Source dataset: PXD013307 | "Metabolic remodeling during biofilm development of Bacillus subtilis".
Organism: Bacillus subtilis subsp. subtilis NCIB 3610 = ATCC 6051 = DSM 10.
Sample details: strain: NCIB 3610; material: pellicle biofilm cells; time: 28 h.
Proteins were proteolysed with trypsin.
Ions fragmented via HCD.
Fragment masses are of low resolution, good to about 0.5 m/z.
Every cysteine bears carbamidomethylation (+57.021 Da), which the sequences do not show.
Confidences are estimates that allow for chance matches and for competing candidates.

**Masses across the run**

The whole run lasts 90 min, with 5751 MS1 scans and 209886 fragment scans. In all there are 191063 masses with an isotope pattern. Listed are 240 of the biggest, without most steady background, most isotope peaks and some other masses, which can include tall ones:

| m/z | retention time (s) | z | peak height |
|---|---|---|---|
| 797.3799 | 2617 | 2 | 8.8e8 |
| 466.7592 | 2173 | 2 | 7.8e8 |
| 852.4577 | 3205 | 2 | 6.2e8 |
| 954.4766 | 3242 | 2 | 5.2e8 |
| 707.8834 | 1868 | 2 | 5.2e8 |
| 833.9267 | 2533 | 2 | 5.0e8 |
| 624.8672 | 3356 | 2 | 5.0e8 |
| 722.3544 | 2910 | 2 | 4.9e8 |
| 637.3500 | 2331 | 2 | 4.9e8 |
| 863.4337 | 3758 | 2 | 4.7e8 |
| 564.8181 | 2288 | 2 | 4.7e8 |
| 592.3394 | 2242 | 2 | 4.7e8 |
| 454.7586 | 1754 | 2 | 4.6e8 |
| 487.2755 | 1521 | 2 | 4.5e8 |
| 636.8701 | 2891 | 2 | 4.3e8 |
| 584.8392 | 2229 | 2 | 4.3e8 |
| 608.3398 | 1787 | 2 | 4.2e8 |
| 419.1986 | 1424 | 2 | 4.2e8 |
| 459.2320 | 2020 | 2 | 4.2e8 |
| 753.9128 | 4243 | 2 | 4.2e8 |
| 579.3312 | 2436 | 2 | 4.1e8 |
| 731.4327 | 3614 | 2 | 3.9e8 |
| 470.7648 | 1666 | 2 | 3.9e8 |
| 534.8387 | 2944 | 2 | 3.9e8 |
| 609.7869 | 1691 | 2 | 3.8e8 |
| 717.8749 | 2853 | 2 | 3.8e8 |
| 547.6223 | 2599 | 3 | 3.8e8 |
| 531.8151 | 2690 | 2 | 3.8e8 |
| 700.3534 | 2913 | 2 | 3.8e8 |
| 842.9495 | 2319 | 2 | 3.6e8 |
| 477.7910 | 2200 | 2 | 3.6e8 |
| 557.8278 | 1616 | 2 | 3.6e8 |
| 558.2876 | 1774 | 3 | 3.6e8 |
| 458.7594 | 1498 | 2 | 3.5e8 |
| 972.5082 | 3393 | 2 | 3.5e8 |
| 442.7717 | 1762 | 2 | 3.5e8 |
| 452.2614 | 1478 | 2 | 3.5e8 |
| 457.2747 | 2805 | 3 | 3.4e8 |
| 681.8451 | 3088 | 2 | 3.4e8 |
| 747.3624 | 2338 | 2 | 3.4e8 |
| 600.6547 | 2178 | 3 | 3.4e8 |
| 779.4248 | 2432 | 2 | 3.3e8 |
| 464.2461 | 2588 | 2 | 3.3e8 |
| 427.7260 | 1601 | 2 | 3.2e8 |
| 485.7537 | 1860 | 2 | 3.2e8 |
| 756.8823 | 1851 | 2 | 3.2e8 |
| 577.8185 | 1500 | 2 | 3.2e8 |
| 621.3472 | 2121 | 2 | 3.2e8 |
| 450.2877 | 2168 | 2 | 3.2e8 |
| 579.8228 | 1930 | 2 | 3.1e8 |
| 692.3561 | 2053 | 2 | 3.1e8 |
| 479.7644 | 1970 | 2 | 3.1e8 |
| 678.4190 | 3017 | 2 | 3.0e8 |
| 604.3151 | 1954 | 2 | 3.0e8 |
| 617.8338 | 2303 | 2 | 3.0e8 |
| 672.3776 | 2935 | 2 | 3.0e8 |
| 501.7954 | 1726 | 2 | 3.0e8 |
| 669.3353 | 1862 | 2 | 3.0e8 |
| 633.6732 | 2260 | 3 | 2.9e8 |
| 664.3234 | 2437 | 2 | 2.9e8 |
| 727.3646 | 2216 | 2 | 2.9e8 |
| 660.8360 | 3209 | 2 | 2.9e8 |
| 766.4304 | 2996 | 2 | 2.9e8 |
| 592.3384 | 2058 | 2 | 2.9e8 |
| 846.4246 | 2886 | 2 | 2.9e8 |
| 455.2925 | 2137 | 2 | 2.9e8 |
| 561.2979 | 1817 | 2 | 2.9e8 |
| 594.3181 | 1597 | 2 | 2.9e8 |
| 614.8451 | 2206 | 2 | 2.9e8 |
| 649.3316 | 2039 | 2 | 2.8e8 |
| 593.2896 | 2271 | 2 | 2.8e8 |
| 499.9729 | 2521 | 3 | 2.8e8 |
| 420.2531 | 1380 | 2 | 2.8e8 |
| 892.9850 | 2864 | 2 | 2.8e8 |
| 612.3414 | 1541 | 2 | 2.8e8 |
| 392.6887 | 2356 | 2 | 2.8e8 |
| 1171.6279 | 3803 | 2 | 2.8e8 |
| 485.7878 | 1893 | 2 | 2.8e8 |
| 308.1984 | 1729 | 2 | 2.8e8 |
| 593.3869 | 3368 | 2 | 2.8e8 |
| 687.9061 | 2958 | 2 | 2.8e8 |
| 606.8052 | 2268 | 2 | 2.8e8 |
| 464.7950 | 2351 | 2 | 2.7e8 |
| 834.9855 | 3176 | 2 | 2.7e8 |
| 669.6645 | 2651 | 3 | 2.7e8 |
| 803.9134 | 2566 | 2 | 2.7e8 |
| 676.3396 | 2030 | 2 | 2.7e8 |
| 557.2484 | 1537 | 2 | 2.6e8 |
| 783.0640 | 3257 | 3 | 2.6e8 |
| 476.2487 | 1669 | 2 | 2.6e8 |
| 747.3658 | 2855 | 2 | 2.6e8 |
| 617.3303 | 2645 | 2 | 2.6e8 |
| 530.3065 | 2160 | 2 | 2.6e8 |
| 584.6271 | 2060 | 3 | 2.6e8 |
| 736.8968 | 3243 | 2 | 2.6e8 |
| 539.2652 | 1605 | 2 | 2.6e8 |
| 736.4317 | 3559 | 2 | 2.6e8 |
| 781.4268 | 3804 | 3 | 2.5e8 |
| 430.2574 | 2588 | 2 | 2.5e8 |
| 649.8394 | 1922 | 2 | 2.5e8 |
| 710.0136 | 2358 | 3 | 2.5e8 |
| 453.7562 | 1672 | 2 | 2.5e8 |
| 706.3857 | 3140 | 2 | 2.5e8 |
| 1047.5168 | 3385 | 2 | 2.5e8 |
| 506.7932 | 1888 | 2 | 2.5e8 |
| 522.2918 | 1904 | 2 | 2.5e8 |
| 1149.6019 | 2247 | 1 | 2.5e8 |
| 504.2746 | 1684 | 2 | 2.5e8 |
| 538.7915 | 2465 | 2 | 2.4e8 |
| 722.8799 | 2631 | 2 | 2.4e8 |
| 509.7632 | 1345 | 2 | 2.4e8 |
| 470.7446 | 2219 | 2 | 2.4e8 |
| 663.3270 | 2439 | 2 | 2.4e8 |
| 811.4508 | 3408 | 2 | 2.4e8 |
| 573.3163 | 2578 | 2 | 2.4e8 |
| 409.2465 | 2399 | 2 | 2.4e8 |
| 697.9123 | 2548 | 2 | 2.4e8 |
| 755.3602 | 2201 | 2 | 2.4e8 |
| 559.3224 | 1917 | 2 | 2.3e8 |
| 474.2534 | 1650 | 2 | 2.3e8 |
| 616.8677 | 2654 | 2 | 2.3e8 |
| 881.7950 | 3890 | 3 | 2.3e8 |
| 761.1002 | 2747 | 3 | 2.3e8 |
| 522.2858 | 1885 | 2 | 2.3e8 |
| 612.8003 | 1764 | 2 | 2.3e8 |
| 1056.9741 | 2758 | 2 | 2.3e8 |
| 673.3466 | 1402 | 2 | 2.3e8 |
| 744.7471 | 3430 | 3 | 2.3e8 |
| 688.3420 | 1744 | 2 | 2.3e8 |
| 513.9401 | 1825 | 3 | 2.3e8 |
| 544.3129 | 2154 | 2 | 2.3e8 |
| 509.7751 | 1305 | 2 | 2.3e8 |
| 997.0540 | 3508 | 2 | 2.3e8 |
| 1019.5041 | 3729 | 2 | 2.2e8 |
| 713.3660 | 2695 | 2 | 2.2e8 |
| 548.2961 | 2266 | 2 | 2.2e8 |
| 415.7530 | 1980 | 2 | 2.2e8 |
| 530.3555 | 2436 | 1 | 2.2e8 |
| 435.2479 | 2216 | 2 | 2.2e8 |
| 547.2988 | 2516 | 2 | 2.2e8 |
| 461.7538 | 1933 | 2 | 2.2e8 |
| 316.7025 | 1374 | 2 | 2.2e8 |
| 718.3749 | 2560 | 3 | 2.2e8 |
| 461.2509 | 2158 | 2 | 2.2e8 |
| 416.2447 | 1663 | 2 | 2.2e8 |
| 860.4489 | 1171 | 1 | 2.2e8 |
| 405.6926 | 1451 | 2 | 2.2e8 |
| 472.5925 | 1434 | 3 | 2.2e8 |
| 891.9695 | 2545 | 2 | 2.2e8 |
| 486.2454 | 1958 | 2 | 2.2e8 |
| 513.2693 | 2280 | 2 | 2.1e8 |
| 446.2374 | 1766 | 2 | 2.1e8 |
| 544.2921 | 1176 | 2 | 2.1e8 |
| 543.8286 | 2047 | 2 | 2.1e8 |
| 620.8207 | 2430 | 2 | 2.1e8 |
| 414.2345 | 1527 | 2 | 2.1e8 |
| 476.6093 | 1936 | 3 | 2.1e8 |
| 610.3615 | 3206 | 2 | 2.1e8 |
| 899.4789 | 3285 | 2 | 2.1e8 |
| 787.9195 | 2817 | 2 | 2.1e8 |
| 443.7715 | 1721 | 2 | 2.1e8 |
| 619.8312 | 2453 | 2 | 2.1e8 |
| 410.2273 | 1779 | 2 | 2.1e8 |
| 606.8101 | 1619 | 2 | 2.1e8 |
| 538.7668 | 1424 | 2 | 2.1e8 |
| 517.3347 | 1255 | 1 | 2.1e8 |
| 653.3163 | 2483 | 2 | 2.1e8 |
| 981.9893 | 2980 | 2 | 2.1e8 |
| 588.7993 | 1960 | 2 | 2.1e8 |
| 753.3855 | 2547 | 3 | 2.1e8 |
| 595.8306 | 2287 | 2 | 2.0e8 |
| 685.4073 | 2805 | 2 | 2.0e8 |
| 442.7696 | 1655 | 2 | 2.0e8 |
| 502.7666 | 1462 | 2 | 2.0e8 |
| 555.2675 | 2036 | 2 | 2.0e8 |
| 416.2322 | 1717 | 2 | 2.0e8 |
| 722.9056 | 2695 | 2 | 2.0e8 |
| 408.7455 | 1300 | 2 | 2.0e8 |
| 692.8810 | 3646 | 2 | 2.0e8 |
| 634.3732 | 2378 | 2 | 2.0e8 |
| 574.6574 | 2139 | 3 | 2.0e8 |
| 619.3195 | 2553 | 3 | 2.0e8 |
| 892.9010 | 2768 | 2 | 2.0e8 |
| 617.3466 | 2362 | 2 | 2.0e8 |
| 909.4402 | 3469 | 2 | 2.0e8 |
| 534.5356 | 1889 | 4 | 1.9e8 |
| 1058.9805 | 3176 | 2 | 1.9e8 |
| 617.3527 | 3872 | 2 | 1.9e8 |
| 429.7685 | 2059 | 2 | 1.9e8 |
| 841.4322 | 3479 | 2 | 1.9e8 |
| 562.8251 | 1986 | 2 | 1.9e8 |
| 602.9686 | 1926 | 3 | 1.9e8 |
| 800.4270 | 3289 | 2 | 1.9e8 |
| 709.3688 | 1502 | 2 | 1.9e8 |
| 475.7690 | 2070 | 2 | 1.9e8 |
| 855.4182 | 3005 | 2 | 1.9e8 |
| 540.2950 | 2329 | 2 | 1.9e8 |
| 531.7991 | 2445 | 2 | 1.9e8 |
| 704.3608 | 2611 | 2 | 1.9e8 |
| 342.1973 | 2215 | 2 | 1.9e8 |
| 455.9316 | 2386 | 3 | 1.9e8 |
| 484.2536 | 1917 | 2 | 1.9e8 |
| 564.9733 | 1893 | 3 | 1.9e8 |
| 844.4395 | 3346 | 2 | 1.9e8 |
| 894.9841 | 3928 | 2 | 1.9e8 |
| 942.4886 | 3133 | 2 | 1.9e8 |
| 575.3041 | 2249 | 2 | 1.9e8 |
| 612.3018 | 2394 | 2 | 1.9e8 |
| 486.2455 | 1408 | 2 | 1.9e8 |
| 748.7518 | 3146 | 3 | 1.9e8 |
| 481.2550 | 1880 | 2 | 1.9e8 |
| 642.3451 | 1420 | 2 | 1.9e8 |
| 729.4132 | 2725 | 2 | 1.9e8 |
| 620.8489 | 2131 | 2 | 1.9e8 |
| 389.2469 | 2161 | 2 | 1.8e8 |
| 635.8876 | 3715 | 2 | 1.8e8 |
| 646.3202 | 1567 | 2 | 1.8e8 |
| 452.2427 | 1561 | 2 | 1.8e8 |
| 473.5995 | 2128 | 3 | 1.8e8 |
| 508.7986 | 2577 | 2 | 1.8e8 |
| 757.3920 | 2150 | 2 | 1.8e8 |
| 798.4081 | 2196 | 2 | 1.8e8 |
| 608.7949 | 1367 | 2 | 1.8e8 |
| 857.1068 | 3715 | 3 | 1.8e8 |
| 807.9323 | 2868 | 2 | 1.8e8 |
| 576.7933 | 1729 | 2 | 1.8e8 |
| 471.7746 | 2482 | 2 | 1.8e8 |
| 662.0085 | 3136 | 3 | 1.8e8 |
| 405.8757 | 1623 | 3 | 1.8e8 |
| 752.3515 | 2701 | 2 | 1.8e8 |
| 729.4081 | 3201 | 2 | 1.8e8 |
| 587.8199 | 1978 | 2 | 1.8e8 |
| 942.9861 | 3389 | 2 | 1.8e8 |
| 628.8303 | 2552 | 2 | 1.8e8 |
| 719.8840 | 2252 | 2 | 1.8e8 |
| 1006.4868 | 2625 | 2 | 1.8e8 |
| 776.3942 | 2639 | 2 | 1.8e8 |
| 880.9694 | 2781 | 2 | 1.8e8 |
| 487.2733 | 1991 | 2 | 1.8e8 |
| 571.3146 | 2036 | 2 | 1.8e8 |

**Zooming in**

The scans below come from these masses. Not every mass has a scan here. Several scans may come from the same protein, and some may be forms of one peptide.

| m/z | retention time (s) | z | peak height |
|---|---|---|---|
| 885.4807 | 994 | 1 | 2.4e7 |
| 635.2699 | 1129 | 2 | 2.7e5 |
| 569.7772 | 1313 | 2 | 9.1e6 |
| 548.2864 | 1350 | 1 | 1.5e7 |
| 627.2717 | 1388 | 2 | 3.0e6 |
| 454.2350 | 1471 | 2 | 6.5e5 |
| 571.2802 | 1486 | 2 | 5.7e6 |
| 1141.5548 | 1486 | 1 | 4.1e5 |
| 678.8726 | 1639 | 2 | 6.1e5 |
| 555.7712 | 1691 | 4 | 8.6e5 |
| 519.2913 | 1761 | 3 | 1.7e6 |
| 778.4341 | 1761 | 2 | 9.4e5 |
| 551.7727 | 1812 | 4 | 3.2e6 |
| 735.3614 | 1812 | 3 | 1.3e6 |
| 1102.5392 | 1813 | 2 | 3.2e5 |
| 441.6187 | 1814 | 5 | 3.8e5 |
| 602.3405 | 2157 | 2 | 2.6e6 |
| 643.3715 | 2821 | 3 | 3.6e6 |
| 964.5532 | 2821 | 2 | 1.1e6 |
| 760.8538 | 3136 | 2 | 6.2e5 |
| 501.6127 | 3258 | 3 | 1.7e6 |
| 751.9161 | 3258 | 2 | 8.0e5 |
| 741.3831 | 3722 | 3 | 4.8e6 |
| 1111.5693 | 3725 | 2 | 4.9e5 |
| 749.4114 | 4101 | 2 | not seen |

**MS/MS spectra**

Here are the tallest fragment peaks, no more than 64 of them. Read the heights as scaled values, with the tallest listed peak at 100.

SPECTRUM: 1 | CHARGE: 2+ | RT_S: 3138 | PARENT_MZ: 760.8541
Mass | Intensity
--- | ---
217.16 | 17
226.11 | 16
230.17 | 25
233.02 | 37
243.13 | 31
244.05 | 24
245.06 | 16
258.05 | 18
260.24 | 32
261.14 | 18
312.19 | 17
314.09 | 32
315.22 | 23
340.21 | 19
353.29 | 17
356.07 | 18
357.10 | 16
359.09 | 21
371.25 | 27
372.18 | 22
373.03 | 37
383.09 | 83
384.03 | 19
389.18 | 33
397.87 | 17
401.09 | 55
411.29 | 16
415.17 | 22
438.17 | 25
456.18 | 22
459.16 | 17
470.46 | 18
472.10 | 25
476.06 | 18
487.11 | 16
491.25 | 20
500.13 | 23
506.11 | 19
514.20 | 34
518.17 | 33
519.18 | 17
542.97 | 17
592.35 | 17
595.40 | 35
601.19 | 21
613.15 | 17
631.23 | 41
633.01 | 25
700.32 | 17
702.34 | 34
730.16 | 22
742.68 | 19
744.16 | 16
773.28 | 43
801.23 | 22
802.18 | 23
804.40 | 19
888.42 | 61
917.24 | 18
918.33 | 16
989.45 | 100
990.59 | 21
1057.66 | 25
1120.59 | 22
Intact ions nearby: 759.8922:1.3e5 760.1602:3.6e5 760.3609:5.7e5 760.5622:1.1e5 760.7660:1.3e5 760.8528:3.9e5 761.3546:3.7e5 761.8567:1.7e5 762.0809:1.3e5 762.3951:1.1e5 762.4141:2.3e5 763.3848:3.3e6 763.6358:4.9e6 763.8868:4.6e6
Leading candidate: [Gln->pyro-Glu]-QMASMTDAALEEIK [99%]
Protein: Glycerophosphodiester phosphodiesterase (glpQ, P37965)
Identified fragments: 989.45 -> y9; 383.09 -> b4-18; 888.42 -> y8; 401.09 -> b4; 773.28 -> y7; 631.23 -> y5; 702.34 -> y6; 514.20 -> b5-18; 389.18 -> y3; 518.17 -> y4; 314.09 -> b3; 260.24 -> y2; 243.13 -> b2 or y2-17; 802.18 -> b8-17; 730.16 -> b7-18; 801.23 -> b8-18; 1120.59 -> y10; 990.59 -> y9 iso1

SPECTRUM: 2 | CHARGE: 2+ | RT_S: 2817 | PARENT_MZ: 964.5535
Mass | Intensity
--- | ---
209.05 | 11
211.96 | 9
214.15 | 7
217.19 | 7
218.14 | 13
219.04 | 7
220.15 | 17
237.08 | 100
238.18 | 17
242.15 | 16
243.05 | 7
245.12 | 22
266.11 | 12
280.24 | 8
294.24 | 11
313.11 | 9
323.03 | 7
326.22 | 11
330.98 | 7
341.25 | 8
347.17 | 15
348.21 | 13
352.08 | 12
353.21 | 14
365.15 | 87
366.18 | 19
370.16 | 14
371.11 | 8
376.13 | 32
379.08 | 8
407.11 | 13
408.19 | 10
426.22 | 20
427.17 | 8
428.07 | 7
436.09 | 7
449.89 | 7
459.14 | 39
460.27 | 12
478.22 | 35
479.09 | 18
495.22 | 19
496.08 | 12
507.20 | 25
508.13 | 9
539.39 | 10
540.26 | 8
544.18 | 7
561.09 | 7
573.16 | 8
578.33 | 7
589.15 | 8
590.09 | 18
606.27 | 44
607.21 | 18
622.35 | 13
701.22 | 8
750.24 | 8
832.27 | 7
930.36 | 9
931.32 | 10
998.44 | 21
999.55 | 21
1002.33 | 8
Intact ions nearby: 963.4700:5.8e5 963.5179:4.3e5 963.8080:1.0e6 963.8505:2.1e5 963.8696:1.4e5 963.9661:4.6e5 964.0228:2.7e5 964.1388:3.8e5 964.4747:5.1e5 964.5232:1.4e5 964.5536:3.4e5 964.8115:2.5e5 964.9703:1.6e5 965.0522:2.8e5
Leading candidate: VHQLQPNLPTVQLLEAK [99%]
Protein: Glycerophosphodiester phosphodiesterase (glpQ, P37965)
Identified fragments: 237.08 -> b2; 365.15 -> b3; 606.27 -> b5; 478.22 -> b4; 998.44 -> y9; 366.18 -> b3 iso1; 607.21 -> b5 iso1; 347.17 -> y3 or b3-18; 218.14 -> y2; 460.27 -> y4 or b4-18; 209.05 -> a2; 930.36 -> b8; 589.15 -> b5-17; 578.33 -> a5

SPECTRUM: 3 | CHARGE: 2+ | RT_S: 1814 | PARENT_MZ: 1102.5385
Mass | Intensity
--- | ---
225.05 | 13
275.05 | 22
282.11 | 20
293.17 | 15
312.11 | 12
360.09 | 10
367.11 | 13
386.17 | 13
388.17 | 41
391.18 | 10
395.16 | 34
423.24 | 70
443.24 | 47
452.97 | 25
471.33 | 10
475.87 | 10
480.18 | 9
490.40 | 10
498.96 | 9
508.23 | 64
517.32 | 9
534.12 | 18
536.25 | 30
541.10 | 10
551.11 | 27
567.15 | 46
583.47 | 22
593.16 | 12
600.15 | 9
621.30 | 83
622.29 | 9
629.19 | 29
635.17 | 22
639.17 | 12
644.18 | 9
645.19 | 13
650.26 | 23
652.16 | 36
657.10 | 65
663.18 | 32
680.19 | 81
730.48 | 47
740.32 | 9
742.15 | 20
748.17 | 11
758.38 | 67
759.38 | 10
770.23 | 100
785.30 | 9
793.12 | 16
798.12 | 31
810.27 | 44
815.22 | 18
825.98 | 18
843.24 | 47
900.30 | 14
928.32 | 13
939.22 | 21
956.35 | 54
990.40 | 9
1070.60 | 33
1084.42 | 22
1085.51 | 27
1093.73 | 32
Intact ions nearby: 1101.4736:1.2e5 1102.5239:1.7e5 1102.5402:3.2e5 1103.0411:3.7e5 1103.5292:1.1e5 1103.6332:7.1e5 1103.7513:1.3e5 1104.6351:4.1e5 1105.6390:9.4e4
Leading candidate: SHGLLLHPYTVNNEADMHR [98%]
Protein: Glycerophosphodiester phosphodiesterase (glpQ, P37965)
Identified fragments: 621.30 -> b6; 758.38 -> b7 or y6; 508.23 -> b5; 443.24 -> y3; 395.16 -> b4; 1093.73 -> prec-18^2; 629.19 -> y5; 1085.51 -> y9; 282.11 -> b3; 225.05 -> b2; 367.11 -> a4; 312.11 -> y2; 990.40 -> y17^2; 480.18 -> a5; 622.29 -> b6 iso1; 740.32 -> y6-18 or b7-18

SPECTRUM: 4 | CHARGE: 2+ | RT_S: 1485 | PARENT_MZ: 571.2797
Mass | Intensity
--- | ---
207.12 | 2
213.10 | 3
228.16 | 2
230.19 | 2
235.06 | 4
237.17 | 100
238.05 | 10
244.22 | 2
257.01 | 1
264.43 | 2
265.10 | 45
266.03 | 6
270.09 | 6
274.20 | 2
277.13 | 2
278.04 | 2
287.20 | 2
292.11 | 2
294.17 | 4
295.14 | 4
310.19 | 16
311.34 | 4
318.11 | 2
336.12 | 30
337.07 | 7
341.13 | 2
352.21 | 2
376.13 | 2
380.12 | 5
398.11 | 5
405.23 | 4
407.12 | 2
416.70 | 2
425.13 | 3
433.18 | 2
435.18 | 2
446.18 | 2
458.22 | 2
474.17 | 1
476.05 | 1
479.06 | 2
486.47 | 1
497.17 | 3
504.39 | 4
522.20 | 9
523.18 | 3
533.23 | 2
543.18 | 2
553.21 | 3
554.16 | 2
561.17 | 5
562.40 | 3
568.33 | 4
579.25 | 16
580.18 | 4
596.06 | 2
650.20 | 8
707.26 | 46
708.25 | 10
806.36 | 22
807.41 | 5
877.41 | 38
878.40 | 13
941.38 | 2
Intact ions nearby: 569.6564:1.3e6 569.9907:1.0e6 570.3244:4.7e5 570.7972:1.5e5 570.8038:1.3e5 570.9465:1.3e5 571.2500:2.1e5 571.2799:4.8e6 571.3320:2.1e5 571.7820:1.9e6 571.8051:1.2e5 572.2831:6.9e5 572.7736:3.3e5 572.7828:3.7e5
Leading candidate: TYAVGAGPDYK [99%]
Protein: Glycerophosphodiester phosphodiesterase (glpQ, P37965)
Identified fragments: 237.17 -> a2; 707.26 -> y7; 265.10 -> b2; 877.41 -> y9; 336.12 -> b3; 806.36 -> y8; 579.25 -> y5; 310.19 -> y2; 878.40 -> y9 iso1; 708.25 -> y7 iso1; 522.20 -> y4; 650.20 -> y6; 807.41 -> y8 iso1; 561.17 -> y5-18; 580.18 -> y5 iso1; 425.13 -> y3; 523.18 -> y4 iso1; 292.11 -> y2-18; 318.11 -> b3-18

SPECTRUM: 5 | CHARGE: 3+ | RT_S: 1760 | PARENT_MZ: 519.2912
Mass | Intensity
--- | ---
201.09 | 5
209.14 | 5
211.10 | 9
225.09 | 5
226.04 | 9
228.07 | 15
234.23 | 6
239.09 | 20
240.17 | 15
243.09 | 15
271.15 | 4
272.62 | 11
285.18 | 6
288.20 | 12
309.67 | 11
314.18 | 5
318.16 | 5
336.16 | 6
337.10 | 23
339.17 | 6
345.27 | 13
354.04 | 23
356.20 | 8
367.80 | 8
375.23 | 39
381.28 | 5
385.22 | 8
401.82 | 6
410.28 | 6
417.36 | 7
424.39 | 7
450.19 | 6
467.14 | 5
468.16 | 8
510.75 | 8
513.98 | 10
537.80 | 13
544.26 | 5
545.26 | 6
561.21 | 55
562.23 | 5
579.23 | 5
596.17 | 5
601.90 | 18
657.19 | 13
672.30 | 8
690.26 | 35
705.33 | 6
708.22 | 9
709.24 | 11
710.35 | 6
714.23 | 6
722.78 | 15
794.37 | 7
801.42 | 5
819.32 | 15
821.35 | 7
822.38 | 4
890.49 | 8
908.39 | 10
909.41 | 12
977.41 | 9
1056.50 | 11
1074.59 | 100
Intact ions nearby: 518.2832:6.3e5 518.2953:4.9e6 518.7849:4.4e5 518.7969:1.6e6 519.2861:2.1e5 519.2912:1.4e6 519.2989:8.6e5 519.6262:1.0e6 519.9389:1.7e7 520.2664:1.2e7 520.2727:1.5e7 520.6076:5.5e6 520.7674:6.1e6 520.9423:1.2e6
Leading candidate: HSKPGQVIIQSFSK [99%]
Protein: Glycerophosphodiester phosphodiesterase (glpQ, P37965)
Identified fragments: 709.24 -> y6; 367.80 -> b7^2; 468.16 -> y4; 424.39 -> b8^2; 336.16 -> b3-17; 710.35 -> y6 iso1; 234.23 -> y2; 705.33 -> b13^2; 381.28 -> y3; 596.17 -> y5; 318.16 -> b6^2; 225.09 -> b2

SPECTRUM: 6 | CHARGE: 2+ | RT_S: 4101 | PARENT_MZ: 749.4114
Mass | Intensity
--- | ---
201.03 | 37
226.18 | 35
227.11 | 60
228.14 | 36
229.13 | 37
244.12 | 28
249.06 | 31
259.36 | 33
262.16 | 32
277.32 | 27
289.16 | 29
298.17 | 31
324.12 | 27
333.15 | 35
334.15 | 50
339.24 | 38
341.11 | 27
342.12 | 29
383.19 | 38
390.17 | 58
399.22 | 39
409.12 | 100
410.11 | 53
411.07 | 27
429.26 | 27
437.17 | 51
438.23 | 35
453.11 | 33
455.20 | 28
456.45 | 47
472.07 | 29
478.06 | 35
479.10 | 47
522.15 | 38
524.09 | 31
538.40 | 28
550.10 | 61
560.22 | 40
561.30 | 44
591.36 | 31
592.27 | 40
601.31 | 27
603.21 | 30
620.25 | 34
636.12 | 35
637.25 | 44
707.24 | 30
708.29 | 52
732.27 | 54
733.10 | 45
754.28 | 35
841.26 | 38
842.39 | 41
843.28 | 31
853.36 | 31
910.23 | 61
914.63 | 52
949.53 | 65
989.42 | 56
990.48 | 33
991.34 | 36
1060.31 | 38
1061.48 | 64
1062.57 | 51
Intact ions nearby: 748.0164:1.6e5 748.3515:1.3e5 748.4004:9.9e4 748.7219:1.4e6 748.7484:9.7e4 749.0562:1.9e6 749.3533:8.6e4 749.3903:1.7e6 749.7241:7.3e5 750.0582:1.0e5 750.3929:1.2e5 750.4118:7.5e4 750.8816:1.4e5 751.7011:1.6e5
Leading candidate: [Gln->pyro-Glu]-QPDIIQIFGITGGR [75%]
Protein: Thiamine pyrophosphokinase (thiN, O34664), if the peptide is right
Identified fragments: 1061.48 -> y10; 550.10 -> b5; 390.17 -> y4; 437.17 -> b4; 1062.57 -> y10 iso1; 560.22 -> y6; 707.24 -> y7; 289.16 -> y3; 324.12 -> b3

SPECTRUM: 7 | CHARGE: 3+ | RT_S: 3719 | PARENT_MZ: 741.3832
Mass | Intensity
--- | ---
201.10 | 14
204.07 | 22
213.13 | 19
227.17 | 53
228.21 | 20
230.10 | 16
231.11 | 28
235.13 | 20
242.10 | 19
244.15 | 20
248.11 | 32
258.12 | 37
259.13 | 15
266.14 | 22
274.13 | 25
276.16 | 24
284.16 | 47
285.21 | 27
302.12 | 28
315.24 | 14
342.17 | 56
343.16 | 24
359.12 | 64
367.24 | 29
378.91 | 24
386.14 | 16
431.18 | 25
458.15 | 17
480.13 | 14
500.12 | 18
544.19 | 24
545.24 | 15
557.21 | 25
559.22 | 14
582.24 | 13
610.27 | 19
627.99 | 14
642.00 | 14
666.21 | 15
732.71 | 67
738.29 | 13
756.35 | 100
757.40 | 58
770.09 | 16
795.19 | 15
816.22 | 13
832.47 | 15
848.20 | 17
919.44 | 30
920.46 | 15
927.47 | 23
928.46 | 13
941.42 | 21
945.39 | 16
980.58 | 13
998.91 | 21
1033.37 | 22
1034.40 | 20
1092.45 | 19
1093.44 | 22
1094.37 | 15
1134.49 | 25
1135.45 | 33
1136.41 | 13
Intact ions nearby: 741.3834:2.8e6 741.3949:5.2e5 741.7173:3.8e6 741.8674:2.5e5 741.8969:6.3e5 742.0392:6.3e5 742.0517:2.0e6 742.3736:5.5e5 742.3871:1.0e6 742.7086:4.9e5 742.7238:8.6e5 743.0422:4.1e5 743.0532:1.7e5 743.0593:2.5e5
Leading candidate: LLDWGVTGVFTNYPDLFHK [99%]
Protein: Glycerophosphodiester phosphodiesterase (glpQ, P37965)
Identified fragments: 756.35 -> y6; 757.40 -> y6 iso1; 342.17 -> b3; 227.17 -> b2; 284.16 -> y2; 919.44 -> y7; 1134.49 -> y9; 431.18 -> y3; 378.91 -> y6^2 or y9^3; 544.19 -> y4; 266.14 -> y2-18; 1033.37 -> y8; 941.42 -> b9 or y16^2; 998.91 -> y17^2; 848.20 -> y15^2; 770.09 -> y13^2; 920.46 -> y7 iso1

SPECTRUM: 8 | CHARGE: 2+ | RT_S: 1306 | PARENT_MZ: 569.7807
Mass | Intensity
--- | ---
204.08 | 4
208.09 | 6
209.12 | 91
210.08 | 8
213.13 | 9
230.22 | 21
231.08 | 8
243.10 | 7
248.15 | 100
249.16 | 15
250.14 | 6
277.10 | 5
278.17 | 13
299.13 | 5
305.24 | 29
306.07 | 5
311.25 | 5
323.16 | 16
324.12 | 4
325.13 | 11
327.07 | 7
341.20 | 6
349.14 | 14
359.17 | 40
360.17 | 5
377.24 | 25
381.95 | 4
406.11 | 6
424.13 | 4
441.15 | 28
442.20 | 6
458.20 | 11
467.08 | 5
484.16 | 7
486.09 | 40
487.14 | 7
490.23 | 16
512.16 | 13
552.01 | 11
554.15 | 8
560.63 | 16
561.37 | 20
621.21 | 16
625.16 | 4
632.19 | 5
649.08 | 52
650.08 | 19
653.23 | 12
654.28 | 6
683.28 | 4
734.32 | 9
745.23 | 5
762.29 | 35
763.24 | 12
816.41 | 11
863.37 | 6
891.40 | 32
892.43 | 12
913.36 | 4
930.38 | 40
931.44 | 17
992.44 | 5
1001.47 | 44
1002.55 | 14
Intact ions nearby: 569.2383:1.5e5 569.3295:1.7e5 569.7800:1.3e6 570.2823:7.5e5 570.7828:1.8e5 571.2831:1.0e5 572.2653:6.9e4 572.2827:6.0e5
Leading candidate: HANYYIETK [99%]
Protein: Glycerophosphodiester phosphodiesterase (glpQ, P37965)
Identified fragments: 248.15 -> y2; 209.12 -> b2; 1001.47 -> y8; 486.09 -> b4; 359.17 -> y3-18; 930.38 -> y7; 762.29 -> b6; 891.40 -> b7; 305.24 -> b3-18; 377.24 -> y3; 230.22 -> y2-18; 931.44 -> y7 iso1; 323.16 -> b3; 490.23 -> y4; 560.63 -> prec-18^2; 1002.55 -> y8 iso1; 763.24 -> b6 iso1; 653.23 -> y5; 892.43 -> b7 iso1; 816.41 -> y6; 458.20 -> a4; 325.13 -> b5^2; 734.32 -> a6; 327.07 -> y5^2; 487.14 -> b4 iso1; 654.28 -> y5 iso1; 863.37 -> a7; 632.19 -> b5-17; 992.44 -> b8; 745.23 -> b6-17; 913.36 -> y7-17

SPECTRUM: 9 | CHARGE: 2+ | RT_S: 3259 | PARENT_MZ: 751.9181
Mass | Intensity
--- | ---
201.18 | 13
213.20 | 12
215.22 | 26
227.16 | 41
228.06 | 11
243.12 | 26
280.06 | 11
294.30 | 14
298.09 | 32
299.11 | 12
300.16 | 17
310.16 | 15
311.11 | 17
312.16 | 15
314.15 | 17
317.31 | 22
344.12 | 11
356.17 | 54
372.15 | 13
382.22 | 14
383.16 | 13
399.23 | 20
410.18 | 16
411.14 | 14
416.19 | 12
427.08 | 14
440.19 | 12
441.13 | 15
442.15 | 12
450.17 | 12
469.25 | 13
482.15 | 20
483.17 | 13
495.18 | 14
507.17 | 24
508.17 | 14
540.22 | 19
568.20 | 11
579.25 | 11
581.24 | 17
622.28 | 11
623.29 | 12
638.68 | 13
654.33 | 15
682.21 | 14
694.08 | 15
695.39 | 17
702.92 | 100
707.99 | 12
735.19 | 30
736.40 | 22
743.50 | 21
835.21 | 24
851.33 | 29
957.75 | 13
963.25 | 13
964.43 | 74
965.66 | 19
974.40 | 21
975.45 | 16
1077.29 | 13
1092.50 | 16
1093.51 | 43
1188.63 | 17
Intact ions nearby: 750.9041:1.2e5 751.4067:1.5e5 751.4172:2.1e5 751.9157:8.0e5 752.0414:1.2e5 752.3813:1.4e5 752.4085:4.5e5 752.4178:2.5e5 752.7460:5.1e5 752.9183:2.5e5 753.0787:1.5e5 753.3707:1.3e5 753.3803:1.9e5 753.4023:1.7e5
Leading candidate: VPTLEEVLDRFGK [95%]
Protein: Glycerophosphodiester phosphodiesterase (glpQ, P37965)
Identified fragments: 298.09 -> b3; 735.19 -> y6; 507.17 -> y4; 482.15 -> y8^2; 540.22 -> b5; 1092.50 -> y9; 963.25 -> y8; 280.06 -> b3-18; 622.28 -> y5

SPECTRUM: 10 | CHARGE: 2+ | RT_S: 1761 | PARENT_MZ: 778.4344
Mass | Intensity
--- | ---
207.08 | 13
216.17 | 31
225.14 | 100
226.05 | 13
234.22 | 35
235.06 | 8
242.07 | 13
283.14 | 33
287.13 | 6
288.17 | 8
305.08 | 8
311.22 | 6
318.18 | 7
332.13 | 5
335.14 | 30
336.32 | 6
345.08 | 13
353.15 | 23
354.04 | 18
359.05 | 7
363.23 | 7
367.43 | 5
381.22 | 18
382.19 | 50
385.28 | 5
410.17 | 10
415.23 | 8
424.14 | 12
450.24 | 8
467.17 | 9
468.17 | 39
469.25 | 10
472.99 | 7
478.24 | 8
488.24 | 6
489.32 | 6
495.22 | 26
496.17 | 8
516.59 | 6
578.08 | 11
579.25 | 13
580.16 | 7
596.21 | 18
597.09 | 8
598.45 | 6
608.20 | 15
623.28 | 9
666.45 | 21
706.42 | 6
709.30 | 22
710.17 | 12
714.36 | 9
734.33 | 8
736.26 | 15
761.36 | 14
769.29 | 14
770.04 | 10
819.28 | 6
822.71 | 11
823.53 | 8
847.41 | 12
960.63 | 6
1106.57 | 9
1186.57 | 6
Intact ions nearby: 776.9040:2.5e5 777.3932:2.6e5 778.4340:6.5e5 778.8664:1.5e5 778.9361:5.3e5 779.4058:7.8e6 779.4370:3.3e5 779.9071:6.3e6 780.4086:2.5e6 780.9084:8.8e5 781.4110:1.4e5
Same neutral mass as scan 5, in a different charge state and at about the same time. Shared peaks include scan 5's b2, y2, y3, y4, y5 and y6.
Leading candidate: HSKPGQVIIQSFSK [99%]
Protein: Glycerophosphodiester phosphodiesterase (glpQ, P37965)
Identified fragments: 225.14 -> b2; 468.17 -> y4; 234.22 -> y2; 216.17 -> y2-18; 335.14 -> b3-18; 353.15 -> b3; 709.30 -> y6; 666.45 -> y12^2; 596.21 -> y5; 381.22 -> y3; 769.29 -> prec-18^2; 207.08 -> b2-18; 579.25 -> y5-17; 710.17 -> y6 iso1; 847.41 -> b8; 469.25 -> y4 iso1; 1106.57 -> y10; 597.09 -> y5 iso1; 734.33 -> b7; 363.23 -> y3-18; 1186.57 -> y11-17; 706.42 -> a7; 960.63 -> b9

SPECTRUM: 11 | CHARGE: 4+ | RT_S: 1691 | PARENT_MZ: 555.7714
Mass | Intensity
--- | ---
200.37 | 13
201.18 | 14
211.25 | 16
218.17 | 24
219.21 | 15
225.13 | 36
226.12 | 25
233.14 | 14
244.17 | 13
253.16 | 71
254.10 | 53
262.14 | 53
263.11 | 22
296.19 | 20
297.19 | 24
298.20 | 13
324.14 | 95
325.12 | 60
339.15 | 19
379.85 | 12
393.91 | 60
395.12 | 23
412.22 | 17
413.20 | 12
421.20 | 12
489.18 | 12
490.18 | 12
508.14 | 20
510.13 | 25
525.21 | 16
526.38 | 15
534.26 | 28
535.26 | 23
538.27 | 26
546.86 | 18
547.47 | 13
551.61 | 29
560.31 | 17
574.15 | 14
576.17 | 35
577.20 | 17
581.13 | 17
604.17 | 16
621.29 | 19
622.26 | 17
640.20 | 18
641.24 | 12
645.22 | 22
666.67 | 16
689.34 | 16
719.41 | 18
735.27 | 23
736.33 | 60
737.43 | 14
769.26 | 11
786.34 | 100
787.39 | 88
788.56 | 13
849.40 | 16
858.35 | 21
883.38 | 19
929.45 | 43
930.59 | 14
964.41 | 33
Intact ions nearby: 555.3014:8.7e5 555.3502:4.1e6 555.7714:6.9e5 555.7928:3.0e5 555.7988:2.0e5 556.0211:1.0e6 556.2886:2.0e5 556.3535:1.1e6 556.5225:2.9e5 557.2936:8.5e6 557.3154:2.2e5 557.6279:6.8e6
Compared with scan 3, the neutral mass is about 15.99 Da heavier. Shared peaks include that scan's b2, b5 and b6. Moved by the same mass: that scan's y5 to 645.22.
Leading candidate: SHGLLLHPYTVNNEADM[Oxidation]HR [99%]
Protein: Glycerophosphodiester phosphodiesterase (glpQ, P37965)
Identified fragments: 225.13 -> b2; 510.13 -> b9^2; 645.22 -> y5; 508.14 -> b5; 621.29 -> b6; 560.31 -> b10^2; 574.15 -> y4; 379.85 -> b7^2

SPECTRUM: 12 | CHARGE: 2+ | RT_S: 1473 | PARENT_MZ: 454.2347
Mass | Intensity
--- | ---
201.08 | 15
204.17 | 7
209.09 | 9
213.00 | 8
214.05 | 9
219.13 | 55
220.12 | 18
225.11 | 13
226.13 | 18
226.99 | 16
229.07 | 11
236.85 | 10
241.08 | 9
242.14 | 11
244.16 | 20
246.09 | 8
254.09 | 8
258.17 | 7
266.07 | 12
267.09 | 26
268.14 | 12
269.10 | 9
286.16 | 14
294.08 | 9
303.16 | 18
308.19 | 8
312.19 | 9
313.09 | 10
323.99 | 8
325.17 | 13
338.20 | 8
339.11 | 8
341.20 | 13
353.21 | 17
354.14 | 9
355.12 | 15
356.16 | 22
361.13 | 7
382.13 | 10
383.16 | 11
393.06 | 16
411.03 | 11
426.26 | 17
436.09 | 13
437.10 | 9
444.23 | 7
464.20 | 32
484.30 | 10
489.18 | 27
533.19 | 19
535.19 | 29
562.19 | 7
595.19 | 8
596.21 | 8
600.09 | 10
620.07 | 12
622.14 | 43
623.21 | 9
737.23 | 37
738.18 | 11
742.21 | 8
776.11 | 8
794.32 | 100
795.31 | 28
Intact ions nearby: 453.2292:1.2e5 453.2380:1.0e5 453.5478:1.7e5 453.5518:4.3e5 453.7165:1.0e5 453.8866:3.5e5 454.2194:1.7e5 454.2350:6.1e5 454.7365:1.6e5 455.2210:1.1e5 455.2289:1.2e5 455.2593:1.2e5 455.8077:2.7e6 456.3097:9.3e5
Leading candidate: IGDSAAFAR [99%]
Protein: Putative glycosyltransferase EpsD (epsD, P71053)
Identified fragments: 794.32 -> y8; 622.14 -> y6; 737.23 -> y7; 464.20 -> y4; 535.19 -> y5; 795.31 -> y8 iso1; 393.06 -> y3; 286.16 -> b3; 738.18 -> y7 iso1; 229.07 -> y2-17; 623.21 -> y6 iso1; 246.09 -> y2; 444.23 -> b5; 258.17 -> a3

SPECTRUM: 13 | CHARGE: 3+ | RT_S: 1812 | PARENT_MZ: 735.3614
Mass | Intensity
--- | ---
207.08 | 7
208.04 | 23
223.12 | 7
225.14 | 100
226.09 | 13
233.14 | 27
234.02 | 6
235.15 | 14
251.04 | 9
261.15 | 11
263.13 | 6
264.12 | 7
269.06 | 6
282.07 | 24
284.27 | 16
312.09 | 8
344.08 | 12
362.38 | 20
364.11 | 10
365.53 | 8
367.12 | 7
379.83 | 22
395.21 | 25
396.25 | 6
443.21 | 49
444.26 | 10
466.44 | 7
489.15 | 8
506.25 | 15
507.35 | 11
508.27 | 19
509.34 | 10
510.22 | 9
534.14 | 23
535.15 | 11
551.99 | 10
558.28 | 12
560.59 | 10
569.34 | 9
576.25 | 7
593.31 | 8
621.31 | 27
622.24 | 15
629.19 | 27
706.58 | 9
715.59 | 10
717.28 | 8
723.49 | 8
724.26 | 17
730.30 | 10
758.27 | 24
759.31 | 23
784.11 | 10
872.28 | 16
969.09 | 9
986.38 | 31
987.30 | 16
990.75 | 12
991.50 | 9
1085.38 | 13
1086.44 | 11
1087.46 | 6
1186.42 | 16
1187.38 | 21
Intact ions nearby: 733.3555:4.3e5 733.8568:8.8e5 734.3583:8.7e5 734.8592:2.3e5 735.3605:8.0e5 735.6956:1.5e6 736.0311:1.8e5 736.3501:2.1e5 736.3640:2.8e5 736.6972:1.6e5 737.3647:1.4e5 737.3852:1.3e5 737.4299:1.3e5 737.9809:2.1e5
Same neutral mass as scan 3, in a different charge state and at about the same time. Recurring here: that scan's b4, b5, b6, y2, y3, y5, y9 and y17^2.
Leading candidate: SHGLLLHPYTVNNEADMHR [99%]
Protein: Glycerophosphodiester phosphodiesterase (glpQ, P37965)
Identified fragments: 225.14 -> b2; 443.21 -> y3; 986.38 -> y8; 621.31 -> b6; 629.19 -> y5; 395.21 -> b4; 282.07 -> b3; 758.27 -> y6; 379.83 -> b7^2 or y6^2; 508.27 -> b5; 724.26 -> y12^2 or b13^2; 987.30 -> y8 iso1; 872.28 -> y7; 1186.42 -> y10; 1085.38 -> y9; 558.28 -> y4; 990.75 -> y17^2; 1086.44 -> y9 iso1; 444.26 -> y3 iso1; 706.58 -> y18^3; 312.09 -> y2; 593.31 -> a6; 207.08 -> b2-18; 264.12 -> b3-18; 367.12 -> a4; 396.25 -> b4 iso1

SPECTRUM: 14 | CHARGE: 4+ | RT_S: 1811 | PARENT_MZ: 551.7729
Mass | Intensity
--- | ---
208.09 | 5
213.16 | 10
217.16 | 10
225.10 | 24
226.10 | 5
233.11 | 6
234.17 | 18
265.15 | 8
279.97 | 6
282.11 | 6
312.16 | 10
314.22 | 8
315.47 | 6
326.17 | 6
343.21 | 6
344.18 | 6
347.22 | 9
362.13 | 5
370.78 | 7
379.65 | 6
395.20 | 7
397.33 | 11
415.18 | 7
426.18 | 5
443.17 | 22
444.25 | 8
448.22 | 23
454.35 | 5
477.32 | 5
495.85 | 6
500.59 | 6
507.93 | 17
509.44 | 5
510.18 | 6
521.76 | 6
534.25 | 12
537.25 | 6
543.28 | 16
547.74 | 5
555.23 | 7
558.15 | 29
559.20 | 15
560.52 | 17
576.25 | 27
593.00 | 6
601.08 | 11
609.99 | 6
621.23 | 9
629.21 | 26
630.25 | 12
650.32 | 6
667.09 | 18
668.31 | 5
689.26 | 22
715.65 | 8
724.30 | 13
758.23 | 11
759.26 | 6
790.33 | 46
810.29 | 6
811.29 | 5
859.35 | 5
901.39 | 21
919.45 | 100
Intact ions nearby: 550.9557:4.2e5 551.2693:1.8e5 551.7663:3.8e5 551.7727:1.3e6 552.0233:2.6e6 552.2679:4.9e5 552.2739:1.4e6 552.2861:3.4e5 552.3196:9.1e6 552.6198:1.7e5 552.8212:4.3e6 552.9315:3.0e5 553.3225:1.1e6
The same neutral mass as scan 3, in a different charge state and at about the same time. Recurring here: that scan's b2, b3, b4, b6, y2, y3 and y5.
Leading candidate: SHGLLLHPYTVNNEADMHR [99%]
Protein: Glycerophosphodiester phosphodiesterase (glpQ, P37965)
Identified fragments: 558.15 -> y4; 629.21 -> y5; 225.10 -> b2; 443.17 -> y3; 667.09 -> b12^2; 560.52 -> b10^2 or y14-18^3; 543.28 -> y9^2; 724.30 -> y12^2 or b13^2; 630.25 -> y5 iso1; 534.25 -> y9-18^2; 758.23 -> y6; 312.16 -> y2; 621.23 -> b6; 444.25 -> y3 iso1; 395.20 -> b4; 759.26 -> y6 iso1; 282.11 -> b3

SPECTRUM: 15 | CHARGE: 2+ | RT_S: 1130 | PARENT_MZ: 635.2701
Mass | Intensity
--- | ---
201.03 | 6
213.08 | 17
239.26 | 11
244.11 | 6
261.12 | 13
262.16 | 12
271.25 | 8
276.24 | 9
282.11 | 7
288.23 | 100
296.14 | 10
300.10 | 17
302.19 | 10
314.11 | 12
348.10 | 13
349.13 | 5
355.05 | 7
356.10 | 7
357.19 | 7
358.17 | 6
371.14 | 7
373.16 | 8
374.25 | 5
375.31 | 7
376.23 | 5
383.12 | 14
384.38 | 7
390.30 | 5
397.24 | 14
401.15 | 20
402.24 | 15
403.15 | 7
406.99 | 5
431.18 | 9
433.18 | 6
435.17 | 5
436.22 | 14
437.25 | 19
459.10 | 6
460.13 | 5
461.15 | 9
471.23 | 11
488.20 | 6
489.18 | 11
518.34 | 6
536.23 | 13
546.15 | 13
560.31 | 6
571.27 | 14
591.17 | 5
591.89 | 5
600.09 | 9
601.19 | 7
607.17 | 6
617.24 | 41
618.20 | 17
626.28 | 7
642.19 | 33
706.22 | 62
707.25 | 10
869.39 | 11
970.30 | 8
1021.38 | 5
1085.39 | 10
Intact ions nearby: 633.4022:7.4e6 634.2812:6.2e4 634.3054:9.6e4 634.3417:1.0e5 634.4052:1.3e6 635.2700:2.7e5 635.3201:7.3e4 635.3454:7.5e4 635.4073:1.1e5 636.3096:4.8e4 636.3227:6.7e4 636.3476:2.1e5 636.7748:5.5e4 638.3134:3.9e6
Leading candidate: SPDTYPGM[Oxidation]EEK [99%]
Protein: Glycerophosphodiester phosphodiesterase (glpQ, P37965)
Identified fragments: 706.22 -> y6; 401.15 -> b4; 300.10 -> b3; 383.12 -> b4-18; 536.23 -> a5; 546.15 -> b5-18; 869.39 -> y7; 707.25 -> y6 iso1; 1085.39 -> y9; 276.24 -> y2; 970.30 -> y8; 373.16 -> a4; 282.11 -> b3-18; 626.28 -> prec-18^2; 435.17 -> y7^2; 591.17 -> y5-18; 591.89 -> y10^2

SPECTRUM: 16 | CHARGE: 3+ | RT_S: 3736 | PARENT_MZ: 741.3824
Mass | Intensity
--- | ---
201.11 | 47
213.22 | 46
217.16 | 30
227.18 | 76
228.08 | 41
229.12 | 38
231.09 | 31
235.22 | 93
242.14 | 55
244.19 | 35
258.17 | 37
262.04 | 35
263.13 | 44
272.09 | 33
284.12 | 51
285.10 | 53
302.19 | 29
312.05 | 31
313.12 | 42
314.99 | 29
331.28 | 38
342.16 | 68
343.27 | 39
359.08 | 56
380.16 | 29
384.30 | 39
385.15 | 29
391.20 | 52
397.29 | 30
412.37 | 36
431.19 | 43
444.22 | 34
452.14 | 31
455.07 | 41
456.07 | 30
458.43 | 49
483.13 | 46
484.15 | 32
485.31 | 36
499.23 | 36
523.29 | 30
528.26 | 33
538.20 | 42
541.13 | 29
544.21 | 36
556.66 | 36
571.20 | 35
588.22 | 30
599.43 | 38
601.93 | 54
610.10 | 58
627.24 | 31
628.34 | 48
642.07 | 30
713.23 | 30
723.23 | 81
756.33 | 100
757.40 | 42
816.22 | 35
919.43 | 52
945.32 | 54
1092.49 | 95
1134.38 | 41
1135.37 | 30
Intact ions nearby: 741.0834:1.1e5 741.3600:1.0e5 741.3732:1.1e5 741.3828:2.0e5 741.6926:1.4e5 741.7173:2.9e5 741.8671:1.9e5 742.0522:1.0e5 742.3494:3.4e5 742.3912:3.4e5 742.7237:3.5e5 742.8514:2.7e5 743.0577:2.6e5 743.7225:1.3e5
Same precursor as scan 7 and at about the same time. Shared peaks include that scan's b2, b3, y2, y3, y4, y6 and y7.
Leading candidate: LLDWGVTGVFTNYPDLFHK [99%]
Protein: Glycerophosphodiester phosphodiesterase (glpQ, P37965)
Identified fragments: 756.33 -> y6; 227.18 -> b2; 342.16 -> b3; 919.43 -> y7; 284.12 -> y2; 431.19 -> y3; 757.40 -> y6 iso1; 544.21 -> y4; 528.26 -> b4

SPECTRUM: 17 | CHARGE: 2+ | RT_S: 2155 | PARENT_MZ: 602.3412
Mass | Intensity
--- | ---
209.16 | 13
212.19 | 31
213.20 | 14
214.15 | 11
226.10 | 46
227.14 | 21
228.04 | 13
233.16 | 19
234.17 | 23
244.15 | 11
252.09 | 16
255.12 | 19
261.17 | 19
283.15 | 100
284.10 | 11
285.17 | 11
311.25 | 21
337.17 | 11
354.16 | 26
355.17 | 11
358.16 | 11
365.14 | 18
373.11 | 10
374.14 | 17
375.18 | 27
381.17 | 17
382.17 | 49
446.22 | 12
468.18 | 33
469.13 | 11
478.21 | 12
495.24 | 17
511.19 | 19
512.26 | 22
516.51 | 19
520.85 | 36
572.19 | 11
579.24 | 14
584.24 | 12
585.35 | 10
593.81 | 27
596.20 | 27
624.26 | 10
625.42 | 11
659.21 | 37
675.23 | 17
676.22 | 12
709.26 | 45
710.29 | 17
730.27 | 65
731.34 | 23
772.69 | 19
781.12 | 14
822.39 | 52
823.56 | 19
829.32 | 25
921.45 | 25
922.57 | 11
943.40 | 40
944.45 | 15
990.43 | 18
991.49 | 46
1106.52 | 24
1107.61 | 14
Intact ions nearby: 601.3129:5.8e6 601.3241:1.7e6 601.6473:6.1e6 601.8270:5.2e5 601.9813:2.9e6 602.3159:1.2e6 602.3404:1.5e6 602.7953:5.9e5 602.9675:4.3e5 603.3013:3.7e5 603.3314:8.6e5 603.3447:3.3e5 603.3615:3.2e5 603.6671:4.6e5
Relative to scan 5, the neutral mass is about 352.18 Da lighter. Recurring here: that scan's y2, y3, y4, y5 and y6.
Leading candidate: PGQVIIQSFSK [99%]
Protein: Glycerophosphodiester phosphodiesterase (glpQ, P37965)
Identified fragments: 283.15 -> b3; 822.39 -> y7; 382.17 -> b4; 709.26 -> y6; 468.18 -> y4; 596.20 -> y5; 354.16 -> a4; 921.45 -> y8; 1106.52 -> y10; 234.17 -> y2; 255.12 -> a3; 823.56 -> y7 iso1; 365.14 -> b4-17; 381.17 -> y3; 495.24 -> b5; 710.29 -> y6 iso1; 579.24 -> y5-17; 1107.61 -> y10 iso1; 478.21 -> b5-17; 922.57 -> y8 iso1; 469.13 -> y4 iso1

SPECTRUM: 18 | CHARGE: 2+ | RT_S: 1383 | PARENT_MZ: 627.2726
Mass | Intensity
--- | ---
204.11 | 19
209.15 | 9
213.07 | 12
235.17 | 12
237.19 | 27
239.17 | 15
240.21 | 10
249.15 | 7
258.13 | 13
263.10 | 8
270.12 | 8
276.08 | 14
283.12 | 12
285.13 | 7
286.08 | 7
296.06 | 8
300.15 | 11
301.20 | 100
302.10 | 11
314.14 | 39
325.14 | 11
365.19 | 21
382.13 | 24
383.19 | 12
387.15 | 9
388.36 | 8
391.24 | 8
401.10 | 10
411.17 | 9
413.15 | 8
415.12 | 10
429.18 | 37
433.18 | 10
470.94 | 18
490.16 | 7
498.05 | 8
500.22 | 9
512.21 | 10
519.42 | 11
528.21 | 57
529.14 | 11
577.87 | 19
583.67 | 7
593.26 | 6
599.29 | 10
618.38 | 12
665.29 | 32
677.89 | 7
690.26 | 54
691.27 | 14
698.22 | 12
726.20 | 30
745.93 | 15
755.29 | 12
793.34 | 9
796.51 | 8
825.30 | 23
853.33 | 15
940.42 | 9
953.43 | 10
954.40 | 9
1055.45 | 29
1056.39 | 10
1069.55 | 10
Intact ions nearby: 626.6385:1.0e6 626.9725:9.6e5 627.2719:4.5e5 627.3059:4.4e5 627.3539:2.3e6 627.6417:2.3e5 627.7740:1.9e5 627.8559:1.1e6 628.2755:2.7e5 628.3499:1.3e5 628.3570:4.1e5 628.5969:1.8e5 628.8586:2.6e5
Relative to scan 15, the neutral mass is about 15.99 Da lighter. Shared peaks include that scan's b3, b4 and y2. Moved by the same mass, divided by the ion's charge: scan 15's y6 to 690.26, y7 to 853.33, y9 to 1069.55, y10^2 to 583.67.
Leading candidate: SPDTYPGMEEK [90%]
Protein: Glycerophosphodiester phosphodiesterase (glpQ, P37965)
Identified fragments: 690.26 -> y6; 853.33 -> y7; 691.27 -> y6 iso1; 276.08 -> y2; 258.13 -> y2-18; 618.38 -> prec-18^2; 300.15 -> b3; 1069.55 -> y9; 401.10 -> b4; 387.15 -> y3-18; 583.67 -> y10^2; 593.26 -> y5

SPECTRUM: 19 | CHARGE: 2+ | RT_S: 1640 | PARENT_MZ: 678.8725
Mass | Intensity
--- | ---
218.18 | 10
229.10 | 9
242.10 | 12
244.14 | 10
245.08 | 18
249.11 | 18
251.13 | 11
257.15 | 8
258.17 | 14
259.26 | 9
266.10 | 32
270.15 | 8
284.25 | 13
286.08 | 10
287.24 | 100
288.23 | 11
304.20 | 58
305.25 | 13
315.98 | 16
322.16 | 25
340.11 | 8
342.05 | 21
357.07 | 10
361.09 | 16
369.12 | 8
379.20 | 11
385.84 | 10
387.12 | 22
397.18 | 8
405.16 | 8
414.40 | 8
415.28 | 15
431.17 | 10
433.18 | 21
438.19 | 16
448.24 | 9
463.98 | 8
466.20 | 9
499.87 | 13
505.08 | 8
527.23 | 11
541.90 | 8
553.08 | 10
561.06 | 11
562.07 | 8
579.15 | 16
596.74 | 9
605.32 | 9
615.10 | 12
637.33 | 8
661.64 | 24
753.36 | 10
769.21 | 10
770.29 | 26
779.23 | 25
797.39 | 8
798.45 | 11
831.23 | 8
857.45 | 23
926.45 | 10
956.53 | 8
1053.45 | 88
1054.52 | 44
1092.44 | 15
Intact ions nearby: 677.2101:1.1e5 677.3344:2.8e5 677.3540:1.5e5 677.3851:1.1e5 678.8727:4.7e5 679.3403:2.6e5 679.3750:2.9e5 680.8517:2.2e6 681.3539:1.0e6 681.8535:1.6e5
Leading candidate: FRPVSPIEQQR [99%]
Protein: Putative glycosyltransferase EpsD (epsD, P71053)
Identified fragments: 287.24 -> b2-17; 1053.45 -> y9; 304.20 -> b2; 770.29 -> y6; 857.45 -> y7; 527.23 -> y9^2; 286.08 -> b2-18 or y2-17; 431.17 -> y3; 926.45 -> b8; 385.84 -> y6^2; 753.36 -> y6-17; 605.32 -> y10^2; 463.98 -> b8^2; 956.53 -> y8; 797.39 -> b7

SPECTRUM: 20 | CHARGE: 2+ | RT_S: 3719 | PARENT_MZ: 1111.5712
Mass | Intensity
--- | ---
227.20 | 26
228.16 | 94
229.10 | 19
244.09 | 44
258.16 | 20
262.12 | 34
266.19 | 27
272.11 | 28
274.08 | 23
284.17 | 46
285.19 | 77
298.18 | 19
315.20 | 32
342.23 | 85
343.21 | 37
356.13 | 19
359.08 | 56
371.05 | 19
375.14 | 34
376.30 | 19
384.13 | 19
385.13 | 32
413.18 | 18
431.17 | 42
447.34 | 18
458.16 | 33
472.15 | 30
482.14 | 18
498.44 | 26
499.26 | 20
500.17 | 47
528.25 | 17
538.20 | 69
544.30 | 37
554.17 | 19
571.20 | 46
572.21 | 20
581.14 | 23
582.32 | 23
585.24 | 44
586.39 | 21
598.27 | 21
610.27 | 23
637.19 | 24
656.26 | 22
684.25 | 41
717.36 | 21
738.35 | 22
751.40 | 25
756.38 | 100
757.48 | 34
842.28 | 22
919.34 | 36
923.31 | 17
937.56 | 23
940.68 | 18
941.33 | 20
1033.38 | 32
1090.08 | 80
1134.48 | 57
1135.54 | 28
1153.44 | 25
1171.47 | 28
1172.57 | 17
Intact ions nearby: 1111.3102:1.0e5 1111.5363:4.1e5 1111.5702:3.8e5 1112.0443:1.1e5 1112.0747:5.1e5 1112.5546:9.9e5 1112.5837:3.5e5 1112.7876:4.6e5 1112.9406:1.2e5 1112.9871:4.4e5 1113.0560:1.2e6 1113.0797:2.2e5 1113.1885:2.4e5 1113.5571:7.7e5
The same neutral mass as scan 7, at another charge and at about the same time. Shared peaks include that scan's b3, y2, y3, y4, y6, y7, y8 and y9.
Leading candidate: LLDWGVTGVFTNYPDLFHK [99%]
Protein: Glycerophosphodiester phosphodiesterase (glpQ, P37965)
Identified fragments: 756.38 -> y6; 342.23 -> b3; 1134.48 -> y9; 284.17 -> y2; 585.24 -> b5; 431.17 -> y3; 684.25 -> b6; 544.30 -> y4; 919.34 -> y7; 757.48 -> y6 iso1; 1033.38 -> y8; 1171.47 -> b11-18; 1135.54 -> y9 iso1; 266.19 -> y2-18; 227.20 -> b2; 656.26 -> a6; 842.28 -> b8; 738.35 -> y6-18; 586.39 -> b5 iso1; 941.33 -> b9 or y16^2; 413.18 -> y3-18; 1172.57 -> b11-18 iso1; 528.25 -> b4

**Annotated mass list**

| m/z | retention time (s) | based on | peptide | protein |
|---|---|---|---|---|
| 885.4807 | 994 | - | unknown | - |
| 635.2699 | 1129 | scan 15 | SPDTYPGM[Oxidation]EEK | glpQ |
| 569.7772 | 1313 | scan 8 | HANYYIETK | glpQ |
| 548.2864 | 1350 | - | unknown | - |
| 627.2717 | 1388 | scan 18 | SPDTYPGMEEK | glpQ |
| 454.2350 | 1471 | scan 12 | IGDSAAFAR | epsD |
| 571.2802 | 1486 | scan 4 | TYAVGAGPDYK | glpQ |
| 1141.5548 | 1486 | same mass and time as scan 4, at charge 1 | TYAVGAGPDYK | glpQ |
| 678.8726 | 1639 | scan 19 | FRPVSPIEQQR | epsD |
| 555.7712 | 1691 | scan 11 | SHGLLLHPYTVNNEADM[Oxidation]HR | glpQ |
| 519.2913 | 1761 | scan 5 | HSKPGQVIIQSFSK | glpQ |
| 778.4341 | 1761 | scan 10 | HSKPGQVIIQSFSK | glpQ |
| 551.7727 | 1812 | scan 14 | SHGLLLHPYTVNNEADMHR | glpQ |
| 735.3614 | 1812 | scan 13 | SHGLLLHPYTVNNEADMHR | glpQ |
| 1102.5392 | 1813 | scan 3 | SHGLLLHPYTVNNEADMHR | glpQ |
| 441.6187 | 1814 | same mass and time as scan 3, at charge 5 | SHGLLLHPYTVNNEADMHR | glpQ |
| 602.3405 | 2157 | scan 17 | PGQVIIQSFSK | glpQ |
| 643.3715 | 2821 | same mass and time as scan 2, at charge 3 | VHQLQPNLPTVQLLEAK | glpQ |
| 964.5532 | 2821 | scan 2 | VHQLQPNLPTVQLLEAK | glpQ |
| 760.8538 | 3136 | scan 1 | [Gln->pyro-Glu]-QMASMTDAALEEIK | glpQ |
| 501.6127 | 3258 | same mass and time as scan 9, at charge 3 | VPTLEEVLDRFGK | glpQ |
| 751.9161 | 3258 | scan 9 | VPTLEEVLDRFGK | glpQ |
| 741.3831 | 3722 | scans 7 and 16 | LLDWGVTGVFTNYPDLFHK | glpQ |
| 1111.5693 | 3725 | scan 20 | LLDWGVTGVFTNYPDLFHK | glpQ |
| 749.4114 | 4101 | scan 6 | [Gln->pyro-Glu]-QPDIIQIFGITGGR (uncertain) | thiN, if the peptide is right |

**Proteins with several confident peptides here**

- Scans 1, 2, 3, 4, 5, 7, 8, 9, 10, 11, 13, 14, 15, 16, 17, 18 and 20: 10 peptides of Glycerophosphodiester phosphodiesterase (glpQ, P37965). These scans cover residues 133-165, 179-192, 198-239 and 251-288 of its 293 residues.
- Scans 12 and 19: 2 peptides of Putative glycosyltransferase EpsD (epsD, P71053). These scans cover residues 176-186 and 321-329 of its 381 residues.